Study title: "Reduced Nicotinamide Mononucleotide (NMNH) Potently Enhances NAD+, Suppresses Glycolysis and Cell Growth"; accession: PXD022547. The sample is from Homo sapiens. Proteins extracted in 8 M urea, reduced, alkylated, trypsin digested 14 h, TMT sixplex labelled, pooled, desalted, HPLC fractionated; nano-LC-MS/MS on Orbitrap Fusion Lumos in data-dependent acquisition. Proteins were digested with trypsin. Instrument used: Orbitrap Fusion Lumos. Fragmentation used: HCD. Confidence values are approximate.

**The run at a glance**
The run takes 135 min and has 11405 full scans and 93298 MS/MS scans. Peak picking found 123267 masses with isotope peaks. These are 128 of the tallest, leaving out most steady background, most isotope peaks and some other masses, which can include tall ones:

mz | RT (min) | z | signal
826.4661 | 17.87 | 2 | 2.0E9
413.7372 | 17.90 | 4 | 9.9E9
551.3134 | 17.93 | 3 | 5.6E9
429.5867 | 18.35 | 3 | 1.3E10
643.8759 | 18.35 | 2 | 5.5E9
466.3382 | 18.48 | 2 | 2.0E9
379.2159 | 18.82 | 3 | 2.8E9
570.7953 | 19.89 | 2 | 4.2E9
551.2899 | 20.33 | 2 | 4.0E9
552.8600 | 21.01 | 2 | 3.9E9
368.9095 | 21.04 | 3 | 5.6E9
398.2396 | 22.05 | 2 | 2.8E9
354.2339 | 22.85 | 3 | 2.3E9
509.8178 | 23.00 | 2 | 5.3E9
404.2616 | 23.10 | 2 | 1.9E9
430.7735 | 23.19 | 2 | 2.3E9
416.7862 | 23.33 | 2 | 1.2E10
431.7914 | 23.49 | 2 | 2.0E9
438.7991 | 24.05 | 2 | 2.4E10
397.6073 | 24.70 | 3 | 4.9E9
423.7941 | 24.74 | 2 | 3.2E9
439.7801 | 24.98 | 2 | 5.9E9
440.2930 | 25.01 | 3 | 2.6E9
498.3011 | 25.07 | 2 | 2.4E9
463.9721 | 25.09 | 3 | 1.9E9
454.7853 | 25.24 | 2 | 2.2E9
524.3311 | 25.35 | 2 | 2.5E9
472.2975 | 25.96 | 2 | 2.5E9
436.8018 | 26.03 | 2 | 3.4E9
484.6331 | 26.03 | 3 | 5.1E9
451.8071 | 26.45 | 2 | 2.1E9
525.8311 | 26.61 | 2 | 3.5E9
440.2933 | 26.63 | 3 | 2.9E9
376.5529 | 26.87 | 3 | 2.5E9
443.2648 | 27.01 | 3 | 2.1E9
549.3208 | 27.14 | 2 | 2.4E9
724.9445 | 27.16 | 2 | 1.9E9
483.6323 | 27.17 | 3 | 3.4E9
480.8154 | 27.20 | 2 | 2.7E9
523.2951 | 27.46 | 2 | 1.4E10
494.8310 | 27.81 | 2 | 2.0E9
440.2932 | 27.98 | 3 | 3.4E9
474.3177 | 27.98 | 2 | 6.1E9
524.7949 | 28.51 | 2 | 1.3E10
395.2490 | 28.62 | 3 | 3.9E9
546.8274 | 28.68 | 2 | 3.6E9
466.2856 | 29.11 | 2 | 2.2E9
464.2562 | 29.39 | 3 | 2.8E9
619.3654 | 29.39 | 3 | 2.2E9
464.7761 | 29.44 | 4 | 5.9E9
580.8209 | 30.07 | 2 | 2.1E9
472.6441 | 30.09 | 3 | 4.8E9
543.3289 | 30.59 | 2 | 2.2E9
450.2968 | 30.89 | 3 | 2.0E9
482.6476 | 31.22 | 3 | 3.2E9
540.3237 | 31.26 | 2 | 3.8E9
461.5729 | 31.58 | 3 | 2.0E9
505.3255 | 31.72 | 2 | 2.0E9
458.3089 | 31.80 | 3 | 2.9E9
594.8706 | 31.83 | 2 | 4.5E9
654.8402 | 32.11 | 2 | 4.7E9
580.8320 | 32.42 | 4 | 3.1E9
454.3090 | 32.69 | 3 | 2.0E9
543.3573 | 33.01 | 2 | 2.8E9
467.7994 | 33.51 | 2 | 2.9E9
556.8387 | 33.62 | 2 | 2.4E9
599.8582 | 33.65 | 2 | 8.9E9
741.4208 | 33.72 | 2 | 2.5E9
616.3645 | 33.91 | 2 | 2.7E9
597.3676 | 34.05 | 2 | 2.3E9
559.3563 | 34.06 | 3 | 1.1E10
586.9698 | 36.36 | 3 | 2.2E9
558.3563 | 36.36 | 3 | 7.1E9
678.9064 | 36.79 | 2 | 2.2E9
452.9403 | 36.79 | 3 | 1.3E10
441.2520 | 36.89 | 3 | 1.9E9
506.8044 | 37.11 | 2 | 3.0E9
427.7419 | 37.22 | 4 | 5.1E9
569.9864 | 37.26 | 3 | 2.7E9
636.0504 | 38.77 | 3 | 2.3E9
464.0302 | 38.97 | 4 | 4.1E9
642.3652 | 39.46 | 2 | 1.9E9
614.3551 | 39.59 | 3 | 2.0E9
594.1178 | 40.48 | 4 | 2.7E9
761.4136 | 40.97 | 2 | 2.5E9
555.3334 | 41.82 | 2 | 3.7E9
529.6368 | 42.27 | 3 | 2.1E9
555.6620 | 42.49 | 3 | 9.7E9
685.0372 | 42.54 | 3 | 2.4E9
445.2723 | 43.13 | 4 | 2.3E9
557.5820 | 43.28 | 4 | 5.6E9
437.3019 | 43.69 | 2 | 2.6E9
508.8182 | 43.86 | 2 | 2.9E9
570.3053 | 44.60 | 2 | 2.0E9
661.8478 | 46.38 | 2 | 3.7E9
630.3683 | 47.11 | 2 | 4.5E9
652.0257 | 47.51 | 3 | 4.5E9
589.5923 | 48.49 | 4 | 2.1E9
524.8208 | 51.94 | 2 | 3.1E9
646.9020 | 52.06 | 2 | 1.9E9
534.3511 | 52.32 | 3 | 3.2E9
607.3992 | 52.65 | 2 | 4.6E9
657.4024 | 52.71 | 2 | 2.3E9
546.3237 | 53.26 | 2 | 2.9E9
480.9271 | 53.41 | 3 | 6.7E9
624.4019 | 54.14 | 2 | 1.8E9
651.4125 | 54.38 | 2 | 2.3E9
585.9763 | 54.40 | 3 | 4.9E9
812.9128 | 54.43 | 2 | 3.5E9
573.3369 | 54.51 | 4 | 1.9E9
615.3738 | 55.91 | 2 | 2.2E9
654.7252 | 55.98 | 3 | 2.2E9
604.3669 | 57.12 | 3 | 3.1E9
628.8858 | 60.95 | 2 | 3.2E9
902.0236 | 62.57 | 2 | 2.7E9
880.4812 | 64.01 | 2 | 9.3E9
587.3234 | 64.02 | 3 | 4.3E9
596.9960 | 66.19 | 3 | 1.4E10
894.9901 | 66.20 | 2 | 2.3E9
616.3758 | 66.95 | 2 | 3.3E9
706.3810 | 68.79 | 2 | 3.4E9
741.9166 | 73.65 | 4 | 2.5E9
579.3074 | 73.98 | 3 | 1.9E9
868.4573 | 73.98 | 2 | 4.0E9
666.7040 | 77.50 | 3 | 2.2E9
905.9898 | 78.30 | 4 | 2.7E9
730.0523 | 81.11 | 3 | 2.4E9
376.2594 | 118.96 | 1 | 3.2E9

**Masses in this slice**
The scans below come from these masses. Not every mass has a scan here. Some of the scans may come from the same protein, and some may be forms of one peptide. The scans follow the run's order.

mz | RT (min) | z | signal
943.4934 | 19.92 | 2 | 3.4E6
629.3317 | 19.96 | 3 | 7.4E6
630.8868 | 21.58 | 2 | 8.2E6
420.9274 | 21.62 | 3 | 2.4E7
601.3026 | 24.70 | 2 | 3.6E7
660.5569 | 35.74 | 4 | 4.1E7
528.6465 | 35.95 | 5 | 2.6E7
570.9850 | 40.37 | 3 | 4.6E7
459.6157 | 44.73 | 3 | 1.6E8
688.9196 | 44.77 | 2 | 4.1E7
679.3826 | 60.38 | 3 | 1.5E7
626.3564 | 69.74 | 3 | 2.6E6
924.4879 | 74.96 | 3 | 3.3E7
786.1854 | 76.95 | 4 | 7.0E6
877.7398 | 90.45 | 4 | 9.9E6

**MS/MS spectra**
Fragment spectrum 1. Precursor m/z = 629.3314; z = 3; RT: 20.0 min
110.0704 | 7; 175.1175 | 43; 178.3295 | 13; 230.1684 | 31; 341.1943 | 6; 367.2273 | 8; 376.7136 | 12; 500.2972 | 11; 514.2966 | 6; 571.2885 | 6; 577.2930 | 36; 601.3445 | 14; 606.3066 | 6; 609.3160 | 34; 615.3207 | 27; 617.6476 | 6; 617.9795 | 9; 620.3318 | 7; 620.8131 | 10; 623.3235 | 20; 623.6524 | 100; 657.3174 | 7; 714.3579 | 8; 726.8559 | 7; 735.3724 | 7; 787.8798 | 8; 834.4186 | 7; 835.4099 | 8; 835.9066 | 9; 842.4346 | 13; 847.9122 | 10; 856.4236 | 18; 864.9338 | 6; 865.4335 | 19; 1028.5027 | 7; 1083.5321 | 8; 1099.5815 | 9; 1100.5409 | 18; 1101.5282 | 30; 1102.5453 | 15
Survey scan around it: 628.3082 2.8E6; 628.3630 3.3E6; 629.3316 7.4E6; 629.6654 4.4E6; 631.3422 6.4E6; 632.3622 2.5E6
Ion assignments:
110.0704,H immonium
175.1175,y1+
230.1684,tag ion
367.2273,b1+
514.2966,b2+
623.3235,precursor-H2O+++
623.6524,precursor-NH3+++
657.3174,b8++
726.8559,b9-NH3++
735.3724,b9++
847.9122,b11-NH3++
856.4236,b11++
Proposed peptide: [+229.1629]-HFQREEQERLER (probable, 90%)

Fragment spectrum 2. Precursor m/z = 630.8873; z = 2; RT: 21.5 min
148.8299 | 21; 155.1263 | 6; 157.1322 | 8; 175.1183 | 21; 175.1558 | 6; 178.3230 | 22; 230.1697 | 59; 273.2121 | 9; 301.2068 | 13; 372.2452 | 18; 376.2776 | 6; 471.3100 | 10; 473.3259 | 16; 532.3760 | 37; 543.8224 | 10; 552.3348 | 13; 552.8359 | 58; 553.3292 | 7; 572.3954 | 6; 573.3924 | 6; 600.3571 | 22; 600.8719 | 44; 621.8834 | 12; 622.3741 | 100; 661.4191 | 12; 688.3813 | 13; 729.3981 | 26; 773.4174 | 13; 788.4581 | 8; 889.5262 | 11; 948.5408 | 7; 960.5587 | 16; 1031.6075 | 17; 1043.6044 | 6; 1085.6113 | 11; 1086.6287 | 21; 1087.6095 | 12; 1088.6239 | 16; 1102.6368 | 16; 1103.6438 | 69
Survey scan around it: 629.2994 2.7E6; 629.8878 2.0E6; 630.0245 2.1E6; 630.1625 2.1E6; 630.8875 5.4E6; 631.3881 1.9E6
Ion assignments:
175.1183,y1+
230.1697,tag ion
273.2121,a1+
301.2068,b1+
372.2452,b2+
471.3100,b3+
532.3760,y2+
543.8224,b6++
600.3571,b4+
621.8834,precursor-H2O++
622.3741,precursor-NH3++
661.4191,y3+
729.3981,b5+
889.5262,y5+
960.5587,y6+
Proposed peptide: [+229.1629]-AAVEEK[+229.1629]R (confident, 99%)

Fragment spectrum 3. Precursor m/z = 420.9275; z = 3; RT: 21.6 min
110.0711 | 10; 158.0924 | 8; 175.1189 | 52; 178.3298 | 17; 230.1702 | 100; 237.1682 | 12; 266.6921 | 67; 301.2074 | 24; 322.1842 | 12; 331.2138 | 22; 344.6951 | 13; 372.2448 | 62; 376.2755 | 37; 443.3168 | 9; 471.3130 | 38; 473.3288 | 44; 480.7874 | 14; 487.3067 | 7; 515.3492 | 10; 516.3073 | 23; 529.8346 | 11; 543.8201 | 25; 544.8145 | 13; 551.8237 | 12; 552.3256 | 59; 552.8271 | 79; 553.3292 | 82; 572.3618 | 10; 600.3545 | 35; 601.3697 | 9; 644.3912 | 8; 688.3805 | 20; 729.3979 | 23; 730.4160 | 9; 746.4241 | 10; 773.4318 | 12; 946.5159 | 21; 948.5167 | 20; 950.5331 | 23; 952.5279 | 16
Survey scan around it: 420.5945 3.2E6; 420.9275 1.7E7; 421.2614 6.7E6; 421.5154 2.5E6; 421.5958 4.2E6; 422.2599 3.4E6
Same neutral mass as scan 2, at another charge and at about the same time. Shared peaks include that scan's b1+, b2+, b3+, b4+, b5+ and y1+.
Ion assignments:
158.0924,y1-NH3+
175.1189,y1+
230.1702,tag ion
266.6921,y2++
301.2074,b1+
331.2138,y3++
372.2448,b2+
443.3168,a3+
471.3130,b3+
480.7874,y6++
515.3492,y2-NH3+
572.3618,a4+
600.3545,b4+
644.3912,y3-NH3+
729.3979,b5+
773.4318,y4-NH3+
Proposed peptide: [+229.1629]-AAVEEK[+229.1629]R (confident, 99%)

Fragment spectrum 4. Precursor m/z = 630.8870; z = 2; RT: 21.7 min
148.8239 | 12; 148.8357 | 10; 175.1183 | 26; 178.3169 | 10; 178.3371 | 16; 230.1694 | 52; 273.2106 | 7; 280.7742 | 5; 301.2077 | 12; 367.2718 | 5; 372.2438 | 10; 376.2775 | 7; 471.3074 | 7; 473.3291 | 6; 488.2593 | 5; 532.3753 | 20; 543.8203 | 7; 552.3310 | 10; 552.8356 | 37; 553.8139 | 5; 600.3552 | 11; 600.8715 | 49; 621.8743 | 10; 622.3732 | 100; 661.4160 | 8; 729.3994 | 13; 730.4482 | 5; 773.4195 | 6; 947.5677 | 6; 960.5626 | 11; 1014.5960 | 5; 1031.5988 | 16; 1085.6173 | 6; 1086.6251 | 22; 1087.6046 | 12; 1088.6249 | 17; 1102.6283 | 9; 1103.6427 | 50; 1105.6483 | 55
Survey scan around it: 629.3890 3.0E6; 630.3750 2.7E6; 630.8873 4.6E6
The same precursor as scan 2 and at about the same time. Recurring here: that scan's b2+, b3+, b4+, b5+, y1+, y2+, y3+ and y6+.
Ion assignments:
175.1183,y1+
230.1694,tag ion
273.2106,a1+
301.2077,b1+
372.2438,b2+
471.3074,b3+
532.3753,y2+
600.3552,b4+
621.8743,precursor-H2O++
622.3732,precursor-NH3++
661.4160,y3+
729.3994,b5+
960.5626,y6+
Proposed peptide: [+229.1629]-AAVEEK[+229.1629]R (confident, 99%)

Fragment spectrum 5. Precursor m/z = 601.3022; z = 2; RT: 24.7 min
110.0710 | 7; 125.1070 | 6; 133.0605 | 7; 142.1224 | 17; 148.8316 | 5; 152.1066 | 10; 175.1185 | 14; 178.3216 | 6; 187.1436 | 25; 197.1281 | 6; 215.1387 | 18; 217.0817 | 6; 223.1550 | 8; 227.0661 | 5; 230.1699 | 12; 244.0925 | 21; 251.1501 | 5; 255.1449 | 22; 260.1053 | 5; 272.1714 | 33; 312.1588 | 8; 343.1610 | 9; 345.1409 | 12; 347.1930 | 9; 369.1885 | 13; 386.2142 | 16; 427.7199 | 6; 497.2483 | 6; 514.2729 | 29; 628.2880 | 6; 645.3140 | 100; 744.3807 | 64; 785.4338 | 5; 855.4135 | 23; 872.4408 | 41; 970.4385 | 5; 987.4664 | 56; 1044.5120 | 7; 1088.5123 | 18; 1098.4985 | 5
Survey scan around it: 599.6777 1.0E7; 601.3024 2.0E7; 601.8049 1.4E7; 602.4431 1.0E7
Ion assignments: no ion series assigned
Proposed peptide: unknown

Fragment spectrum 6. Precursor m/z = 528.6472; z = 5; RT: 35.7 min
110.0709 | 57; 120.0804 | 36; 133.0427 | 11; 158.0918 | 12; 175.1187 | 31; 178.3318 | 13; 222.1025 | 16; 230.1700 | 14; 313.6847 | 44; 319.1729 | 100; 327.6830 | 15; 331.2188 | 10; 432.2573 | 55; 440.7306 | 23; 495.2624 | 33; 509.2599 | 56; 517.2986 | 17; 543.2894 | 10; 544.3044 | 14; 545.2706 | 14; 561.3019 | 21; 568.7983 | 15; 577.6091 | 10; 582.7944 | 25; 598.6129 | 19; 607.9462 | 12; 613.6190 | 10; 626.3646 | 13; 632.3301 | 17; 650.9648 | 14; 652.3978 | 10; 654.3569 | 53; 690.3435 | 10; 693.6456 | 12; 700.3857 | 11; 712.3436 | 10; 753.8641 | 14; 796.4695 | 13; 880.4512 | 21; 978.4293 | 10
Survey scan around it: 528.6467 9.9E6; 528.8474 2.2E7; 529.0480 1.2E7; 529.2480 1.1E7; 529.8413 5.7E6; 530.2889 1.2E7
Ion assignments:
110.0709,H immonium
120.0804,F immonium
133.0427,C(cam) immonium
158.0918,y1-NH3+
175.1187,y1+
230.1700,tag ion
319.1729,y3+
327.6830,b3++
331.2188,b1+
432.2573,y4+
440.7306,b5++
509.2599,b6++
517.2986,b2+
543.2894,y5-H2O+
561.3019,y5+
582.7944,b7++
607.9462,b12+++
626.3646,a3+
632.3301,b8++
654.3569,b3+
690.3435,y6+
693.6456,b14+++
712.3436,b9++
753.8641,b10-H2O++
880.4512,b5+
978.4293,y8+
Proposed peptide: [+229.1629]-TWHPEHFVC[+57.0215]THC[+57.0215]QEEIGSR (confident, 99%)

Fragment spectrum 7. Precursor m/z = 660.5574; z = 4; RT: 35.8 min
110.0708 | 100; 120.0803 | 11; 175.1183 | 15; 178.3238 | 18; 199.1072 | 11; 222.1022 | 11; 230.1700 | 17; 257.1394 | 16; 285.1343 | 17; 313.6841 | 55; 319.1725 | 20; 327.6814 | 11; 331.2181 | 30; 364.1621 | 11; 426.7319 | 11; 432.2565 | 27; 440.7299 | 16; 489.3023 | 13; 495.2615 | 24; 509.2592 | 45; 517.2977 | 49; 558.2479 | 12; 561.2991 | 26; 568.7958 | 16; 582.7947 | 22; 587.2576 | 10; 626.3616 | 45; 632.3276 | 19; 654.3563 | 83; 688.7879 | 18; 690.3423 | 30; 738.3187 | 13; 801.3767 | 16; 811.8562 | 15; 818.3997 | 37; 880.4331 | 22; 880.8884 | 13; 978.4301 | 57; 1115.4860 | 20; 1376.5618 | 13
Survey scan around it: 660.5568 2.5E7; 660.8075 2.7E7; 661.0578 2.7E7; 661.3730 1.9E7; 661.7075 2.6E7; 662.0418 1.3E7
Same neutral mass as scan 6, in a different charge state and at about the same time. The peaks in common include that scan's b7++, b8++, y1+, y3+, y4+, y5+, y6+ and y8+.
Ion assignments:
110.0708,H immonium
120.0803,F immonium
175.1183,y1+
230.1700,tag ion
257.1394,HF-CO internal
285.1343,HF internal
319.1725,y3+
327.6814,b3++
331.2181,b1+
364.1621,HPE internal
432.2565,y4+
440.7299,b5++
489.3023,a2+
509.2592,b6++
517.2977,b2+
558.2479,y9++
561.2991,y5+
582.7947,b7++
587.2576,y14+++
626.3616,a3+
632.3276,b8++
654.3563,b3+
688.7879,y11++
690.3423,y6+
738.3187,y12++
801.3767,y7-NH3+
811.8562,y13++
818.3997,y7+
978.4301,y8+
1115.4860,y9+
1376.5618,y11+
Proposed peptide: [+229.1629]-TWHPEHFVC[+57.0215]THC[+57.0215]QEEIGSR (confident, 99%)

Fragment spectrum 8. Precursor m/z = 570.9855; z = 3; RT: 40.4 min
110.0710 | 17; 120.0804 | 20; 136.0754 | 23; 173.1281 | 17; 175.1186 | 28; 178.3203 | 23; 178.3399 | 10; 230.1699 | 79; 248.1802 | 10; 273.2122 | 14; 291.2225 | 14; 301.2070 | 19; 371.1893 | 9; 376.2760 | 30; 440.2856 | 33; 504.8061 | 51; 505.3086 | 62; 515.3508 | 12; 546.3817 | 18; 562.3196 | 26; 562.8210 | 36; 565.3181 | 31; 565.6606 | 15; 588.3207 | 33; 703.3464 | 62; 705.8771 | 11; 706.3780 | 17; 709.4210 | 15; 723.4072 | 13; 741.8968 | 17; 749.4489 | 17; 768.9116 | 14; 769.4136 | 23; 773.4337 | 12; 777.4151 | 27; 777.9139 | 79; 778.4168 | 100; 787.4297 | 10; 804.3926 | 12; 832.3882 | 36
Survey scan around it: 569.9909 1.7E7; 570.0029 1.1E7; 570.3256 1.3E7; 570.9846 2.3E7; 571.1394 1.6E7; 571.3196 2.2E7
Ion assignments:
120.0804,F immonium
175.1186,y1+
230.1699,tag ion
273.2122,a1+
301.2070,b1+
440.2856,y5++
504.8061,y6++
505.3086,y6++ iso1
515.3508,y2-NH3+
562.3196,y7++
562.8210,y7++ iso1
565.3181,precursor-NH3+++
588.3207,b4+
703.3464,b5+
705.8771,y10++
706.3780,y10++ iso1
749.4489,y4-NH3+
768.9116,b10++
769.4136,b10++ iso1
804.3926,a6+
832.3882,b6+
Proposed peptide: [+229.1629]-ATADDELSFK[+229.1629]R (confident, 99%)

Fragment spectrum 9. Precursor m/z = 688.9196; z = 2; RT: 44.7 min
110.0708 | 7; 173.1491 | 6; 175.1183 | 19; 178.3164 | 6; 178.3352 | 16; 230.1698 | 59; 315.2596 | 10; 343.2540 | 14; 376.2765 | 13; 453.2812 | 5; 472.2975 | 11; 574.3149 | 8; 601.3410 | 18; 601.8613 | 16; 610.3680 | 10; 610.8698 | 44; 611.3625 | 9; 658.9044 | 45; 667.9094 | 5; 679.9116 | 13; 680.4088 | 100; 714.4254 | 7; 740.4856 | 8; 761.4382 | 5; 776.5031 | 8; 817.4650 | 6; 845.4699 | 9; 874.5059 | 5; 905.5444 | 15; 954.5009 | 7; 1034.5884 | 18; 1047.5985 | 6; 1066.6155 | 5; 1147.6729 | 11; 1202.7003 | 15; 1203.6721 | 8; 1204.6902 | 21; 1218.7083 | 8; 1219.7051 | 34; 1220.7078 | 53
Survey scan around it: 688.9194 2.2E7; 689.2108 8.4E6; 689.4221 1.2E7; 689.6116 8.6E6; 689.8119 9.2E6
Ion assignments:
175.1183,y1+
230.1698,tag ion
315.2596,a1+
343.2540,b1+
453.2812,y5++
472.2975,b2+
601.3410,b3+
601.8613,b6++
679.9116,precursor-H2O++
680.4088,precursor-NH3++
714.4254,b4+
776.5031,y4+
817.4650,a5+
845.4699,b5+
905.5444,y5+
1034.5884,y6+
Proposed peptide: [+229.1629]-LEEIMK[+229.1629]R (probable, 90%); alternatively [+229.1629]-IEEIMK[+229.1629]R (unlikely, 5%)
The sequence fits with Ile and with Leu.

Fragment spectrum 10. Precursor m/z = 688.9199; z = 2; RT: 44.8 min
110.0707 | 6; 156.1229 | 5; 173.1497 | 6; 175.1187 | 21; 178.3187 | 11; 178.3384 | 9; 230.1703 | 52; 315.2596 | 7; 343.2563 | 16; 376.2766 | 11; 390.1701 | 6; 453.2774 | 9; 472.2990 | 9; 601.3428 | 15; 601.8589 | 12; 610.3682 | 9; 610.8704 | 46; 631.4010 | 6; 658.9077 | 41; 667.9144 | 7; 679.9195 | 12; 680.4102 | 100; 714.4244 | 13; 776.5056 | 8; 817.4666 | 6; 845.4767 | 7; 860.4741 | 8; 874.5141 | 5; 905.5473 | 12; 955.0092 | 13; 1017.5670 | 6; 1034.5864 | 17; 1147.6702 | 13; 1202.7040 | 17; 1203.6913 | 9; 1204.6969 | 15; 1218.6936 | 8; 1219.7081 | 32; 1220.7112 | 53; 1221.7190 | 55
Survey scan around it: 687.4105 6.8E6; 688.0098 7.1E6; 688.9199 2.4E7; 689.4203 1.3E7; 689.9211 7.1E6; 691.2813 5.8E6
Same precursor as scan 9 and at about the same time. Recurring here: scan 9's b4+, b5+, b6++, y1+, y4+, y5+, y5++ and y6+.
Ion assignments:
175.1187,y1+
230.1703,tag ion
315.2596,a1+
343.2563,b1+
453.2774,y5++
472.2990,b2+
601.3428,b3+
601.8589,b6++
679.9195,precursor-H2O++
680.4102,precursor-NH3++
714.4244,b4+
776.5056,y4+
817.4666,a5+
845.4767,b5+
905.5473,y5+
1017.5670,y6-NH3+
1034.5864,y6+
Proposed peptide: [+229.1629]-LEEIMK[+229.1629]R (probable, 90%); alternatively [+229.1629]-IEEIMK[+229.1629]R (unlikely, 5%)
The sequence fits with Ile and with Leu.

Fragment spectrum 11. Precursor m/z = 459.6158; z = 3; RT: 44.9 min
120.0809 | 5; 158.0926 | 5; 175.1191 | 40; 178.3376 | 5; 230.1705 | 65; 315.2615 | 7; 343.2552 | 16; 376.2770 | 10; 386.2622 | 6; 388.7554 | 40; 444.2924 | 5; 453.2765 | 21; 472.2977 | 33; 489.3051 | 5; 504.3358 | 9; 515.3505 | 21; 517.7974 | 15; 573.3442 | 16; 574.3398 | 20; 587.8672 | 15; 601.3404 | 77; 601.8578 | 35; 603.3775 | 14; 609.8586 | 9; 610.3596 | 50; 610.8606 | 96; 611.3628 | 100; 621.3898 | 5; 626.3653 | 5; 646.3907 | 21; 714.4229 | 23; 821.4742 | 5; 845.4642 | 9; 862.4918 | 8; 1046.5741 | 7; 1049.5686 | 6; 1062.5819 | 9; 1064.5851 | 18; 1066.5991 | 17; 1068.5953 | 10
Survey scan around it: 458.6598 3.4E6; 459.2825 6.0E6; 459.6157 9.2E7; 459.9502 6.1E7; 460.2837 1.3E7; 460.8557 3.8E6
Same neutral mass as scan 10, in a different charge state and at about the same time. Shared peaks include that scan's b1+, b2+, b3+, b4+, b5+, y1+ and y5++.
Ion assignments:
158.0926,y1-NH3+
175.1191,y1+
230.1705,tag ion
315.2615,a1+
343.2552,b1+
388.7554,y4++
453.2765,y5++
472.2977,b2+
489.3051,MK[+229.1629] internal
515.3505,y2-NH3+
517.7974,y6++
573.3442,a3+
601.3404,b3+
646.3907,y3-NH3+
714.4229,b4+
845.4642,b5+
Proposed peptide: [+229.1629]-LEEIMK[+229.1629]R (probable, 90%); alternatively [+229.1629]-IEEIMK[+229.1629]R (unlikely, 5%)
The sequence fits with Ile and with Leu.

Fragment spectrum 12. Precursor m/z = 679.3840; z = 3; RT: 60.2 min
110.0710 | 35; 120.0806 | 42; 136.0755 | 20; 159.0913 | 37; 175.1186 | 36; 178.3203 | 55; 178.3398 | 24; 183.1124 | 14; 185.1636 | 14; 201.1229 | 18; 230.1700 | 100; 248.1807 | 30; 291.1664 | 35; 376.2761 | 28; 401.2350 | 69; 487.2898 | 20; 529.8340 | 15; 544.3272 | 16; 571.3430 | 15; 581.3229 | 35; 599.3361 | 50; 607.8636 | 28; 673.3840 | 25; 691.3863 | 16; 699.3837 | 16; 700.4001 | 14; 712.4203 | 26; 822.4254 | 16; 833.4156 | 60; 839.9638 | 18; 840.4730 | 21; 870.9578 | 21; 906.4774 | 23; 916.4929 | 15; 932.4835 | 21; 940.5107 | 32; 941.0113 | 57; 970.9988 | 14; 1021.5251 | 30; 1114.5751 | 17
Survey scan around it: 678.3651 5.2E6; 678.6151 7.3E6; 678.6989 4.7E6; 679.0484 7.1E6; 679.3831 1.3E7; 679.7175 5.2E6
Ion assignments:
120.0806,F immonium
175.1186,y1+
230.1700,tag ion
487.2898,y4+
544.3272,y5+
599.3361,b7-NH3++
607.8636,b7++
673.3840,b8++
691.3863,y6+
822.4254,y7+
Proposed peptide: [+229.1629]-EK[+229.1629]EAGLQMFGQLAR (probable, 90%)

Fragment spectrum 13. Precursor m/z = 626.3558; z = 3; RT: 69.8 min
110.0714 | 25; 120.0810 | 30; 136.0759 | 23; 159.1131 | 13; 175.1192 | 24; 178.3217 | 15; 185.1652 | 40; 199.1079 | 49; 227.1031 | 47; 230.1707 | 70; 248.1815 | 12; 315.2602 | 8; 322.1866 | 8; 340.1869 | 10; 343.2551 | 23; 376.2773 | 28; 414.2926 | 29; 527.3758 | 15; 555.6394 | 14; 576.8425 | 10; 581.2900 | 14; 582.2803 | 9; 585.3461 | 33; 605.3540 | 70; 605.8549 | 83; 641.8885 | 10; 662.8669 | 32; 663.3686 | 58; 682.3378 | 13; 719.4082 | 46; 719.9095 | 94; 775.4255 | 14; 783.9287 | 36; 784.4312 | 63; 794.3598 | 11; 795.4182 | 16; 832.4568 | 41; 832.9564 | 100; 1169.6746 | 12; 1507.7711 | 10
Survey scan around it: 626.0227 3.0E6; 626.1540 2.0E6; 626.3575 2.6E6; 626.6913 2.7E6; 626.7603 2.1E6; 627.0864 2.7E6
Ion assignments: no ion series assigned
Proposed peptide: not identified

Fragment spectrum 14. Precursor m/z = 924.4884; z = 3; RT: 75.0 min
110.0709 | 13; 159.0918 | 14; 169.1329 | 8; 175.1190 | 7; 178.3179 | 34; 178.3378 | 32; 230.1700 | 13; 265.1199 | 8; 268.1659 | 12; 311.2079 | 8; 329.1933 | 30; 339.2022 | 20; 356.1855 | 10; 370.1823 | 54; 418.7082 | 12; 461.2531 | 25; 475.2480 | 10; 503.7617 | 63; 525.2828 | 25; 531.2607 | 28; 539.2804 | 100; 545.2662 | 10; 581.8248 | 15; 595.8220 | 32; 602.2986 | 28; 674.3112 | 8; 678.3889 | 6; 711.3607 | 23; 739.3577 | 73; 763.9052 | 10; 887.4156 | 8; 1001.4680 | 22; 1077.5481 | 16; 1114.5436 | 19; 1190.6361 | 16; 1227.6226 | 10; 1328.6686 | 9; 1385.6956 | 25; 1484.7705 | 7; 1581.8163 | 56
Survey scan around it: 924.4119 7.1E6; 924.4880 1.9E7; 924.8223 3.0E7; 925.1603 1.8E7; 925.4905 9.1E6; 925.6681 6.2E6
Ion assignments:
110.0709,H immonium
175.1190,y1+
230.1700,tag ion
268.1659,PLG internal
329.1933,y3+
339.2022,PLGA internal
370.1823,b5++
418.7082,b6++
475.2480,b7++
503.7617,b8++
531.2607,b3+
539.2804,b9++
545.2662,y5+
595.8220,b10++
602.2986,b4+
674.3112,y6+
711.3607,a5+
739.3577,b5+
763.9052,b14-H2O++
887.4156,y8+
1001.4680,y9+
1077.5481,b9+
1114.5436,y10+
1190.6361,b10+
1227.6226,y11+
1328.6686,y12+
1385.6956,y13+
1484.7705,y14+
1581.8163,y15+
Proposed peptide: [+229.1629]-EGDAHPLGALPVGTLINNVESEPGR (confident, 99%)

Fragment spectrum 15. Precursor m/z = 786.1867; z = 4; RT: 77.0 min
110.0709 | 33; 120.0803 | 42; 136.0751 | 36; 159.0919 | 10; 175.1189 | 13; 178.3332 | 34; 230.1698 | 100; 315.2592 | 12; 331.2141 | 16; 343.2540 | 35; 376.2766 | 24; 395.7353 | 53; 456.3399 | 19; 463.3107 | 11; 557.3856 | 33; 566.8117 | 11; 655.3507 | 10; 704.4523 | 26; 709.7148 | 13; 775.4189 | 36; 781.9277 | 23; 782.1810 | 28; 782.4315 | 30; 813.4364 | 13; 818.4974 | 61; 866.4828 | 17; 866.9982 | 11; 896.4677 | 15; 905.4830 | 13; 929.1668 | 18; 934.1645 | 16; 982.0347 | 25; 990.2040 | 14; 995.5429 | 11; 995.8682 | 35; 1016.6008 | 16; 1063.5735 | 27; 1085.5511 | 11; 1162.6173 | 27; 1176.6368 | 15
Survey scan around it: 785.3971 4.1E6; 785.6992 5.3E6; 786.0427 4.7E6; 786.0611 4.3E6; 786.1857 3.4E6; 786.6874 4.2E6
Ion assignments:
120.0803,F immonium
136.0751,Y immonium
230.1698,tag ion
315.2592,a1+
331.2141,y3++
343.2540,b1+
376.2766,y1+
395.7353,y4++
456.3399,b2+
557.3856,b3+
566.8117,y7++
704.4523,b4+
775.4189,y15+++
781.9277,precursor-NH3++++
782.1810,precursor-NH3++++ iso1
782.4315,precursor-NH3++++ iso2
813.4364,y16+++
818.4974,b5+
905.4830,y5+
982.0347,y12++
1016.6008,b7+
1063.5735,y13++
1162.6173,y15++
1176.6368,b16++
Proposed peptide: [+229.1629]-LLTFNPTYC[+57.0215]ALK[+229.1629]ELNDEERK[+229.1629] (confident, 99%)

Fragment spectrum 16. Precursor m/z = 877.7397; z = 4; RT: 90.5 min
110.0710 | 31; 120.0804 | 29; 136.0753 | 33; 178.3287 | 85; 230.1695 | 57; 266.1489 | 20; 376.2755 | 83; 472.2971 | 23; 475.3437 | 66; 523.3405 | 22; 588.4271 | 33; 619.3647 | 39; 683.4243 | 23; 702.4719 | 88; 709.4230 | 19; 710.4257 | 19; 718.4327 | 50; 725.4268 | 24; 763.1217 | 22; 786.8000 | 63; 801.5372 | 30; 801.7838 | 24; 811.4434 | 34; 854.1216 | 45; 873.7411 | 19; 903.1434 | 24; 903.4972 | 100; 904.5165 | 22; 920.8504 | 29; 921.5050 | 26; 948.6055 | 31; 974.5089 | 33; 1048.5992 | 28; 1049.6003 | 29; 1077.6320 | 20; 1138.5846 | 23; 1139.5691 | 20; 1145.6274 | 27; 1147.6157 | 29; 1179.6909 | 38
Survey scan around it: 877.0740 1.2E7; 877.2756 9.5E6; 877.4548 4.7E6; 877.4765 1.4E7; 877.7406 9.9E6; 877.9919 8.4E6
Ion assignments:
110.0710,H immonium
120.0804,F immonium
230.1695,tag ion
376.2755,y1+
472.2971,b2+
475.3437,y2+
588.4271,y3+
619.3647,b3+
702.4719,y4+
718.4327,b4+
801.5372,y5+
854.1216,b18+++
903.1434,b19+++
948.6055,y6+
1145.6274,b8+
1147.6157,b16++
Proposed peptide: [+229.1629]-IEFVGQIELFNDK[+229.1629]SNTHEFVNLVK[+229.1629] (confident, 99%)

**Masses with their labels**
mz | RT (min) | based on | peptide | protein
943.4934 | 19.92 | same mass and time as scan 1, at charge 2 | [+229.1629]-HFQREEQERLER | MAP7
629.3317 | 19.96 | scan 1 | [+229.1629]-HFQREEQERLER | MAP7
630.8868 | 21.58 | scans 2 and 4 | [+229.1629]-AAVEEK[+229.1629]R | MAP7 (or a close relative)
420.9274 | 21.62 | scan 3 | [+229.1629]-AAVEEK[+229.1629]R | MAP7 (or a close relative)
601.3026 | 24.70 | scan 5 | unlabelled | -
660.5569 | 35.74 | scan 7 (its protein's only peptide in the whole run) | [+229.1629]-TWHPEHFVC[+57.0215]THC[+57.0215]QEEIGSR | PXN (rests on one peptide)
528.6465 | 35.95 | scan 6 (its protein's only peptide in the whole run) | [+229.1629]-TWHPEHFVC[+57.0215]THC[+57.0215]QEEIGSR | PXN (rests on one peptide)
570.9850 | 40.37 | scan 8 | [+229.1629]-ATADDELSFK[+229.1629]R | GRB2
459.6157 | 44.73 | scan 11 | [+229.1629]-LEEIMK[+229.1629]R | MAP7 (or a close relative)
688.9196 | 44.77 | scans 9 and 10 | [+229.1629]-LEEIMK[+229.1629]R | MAP7 (or a close relative)
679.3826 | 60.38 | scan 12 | [+229.1629]-EK[+229.1629]EAGLQMFGQLAR | UBE4A
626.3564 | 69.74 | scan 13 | unlabelled | -
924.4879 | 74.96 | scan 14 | [+229.1629]-EGDAHPLGALPVGTLINNVESEPGR | MRPL2
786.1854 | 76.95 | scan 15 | [+229.1629]-LLTFNPTYC[+57.0215]ALK[+229.1629]ELNDEERK[+229.1629] | UBE4A
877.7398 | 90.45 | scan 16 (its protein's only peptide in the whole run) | [+229.1629]-IEFVGQIELFNDK[+229.1629]SNTHEFVNLVK[+229.1629] | VPS26A (rests on one peptide)

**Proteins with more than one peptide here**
- Scans 1, 2, 3, 4, 9, 10 and 11: 3 peptides of Ensconsin (MAP7, Q14244). These scans cover residues 122-128, 588-599 and 603-609 of its 749 residues. 2 of the peptides could also come from a close relative.
- Scans 12 and 15: 2 peptides of Ubiquitin conjugation factor E4 A (UBE4A, Q14139). These scans cover residues 457-476 and 831-844 of its 1066 residues.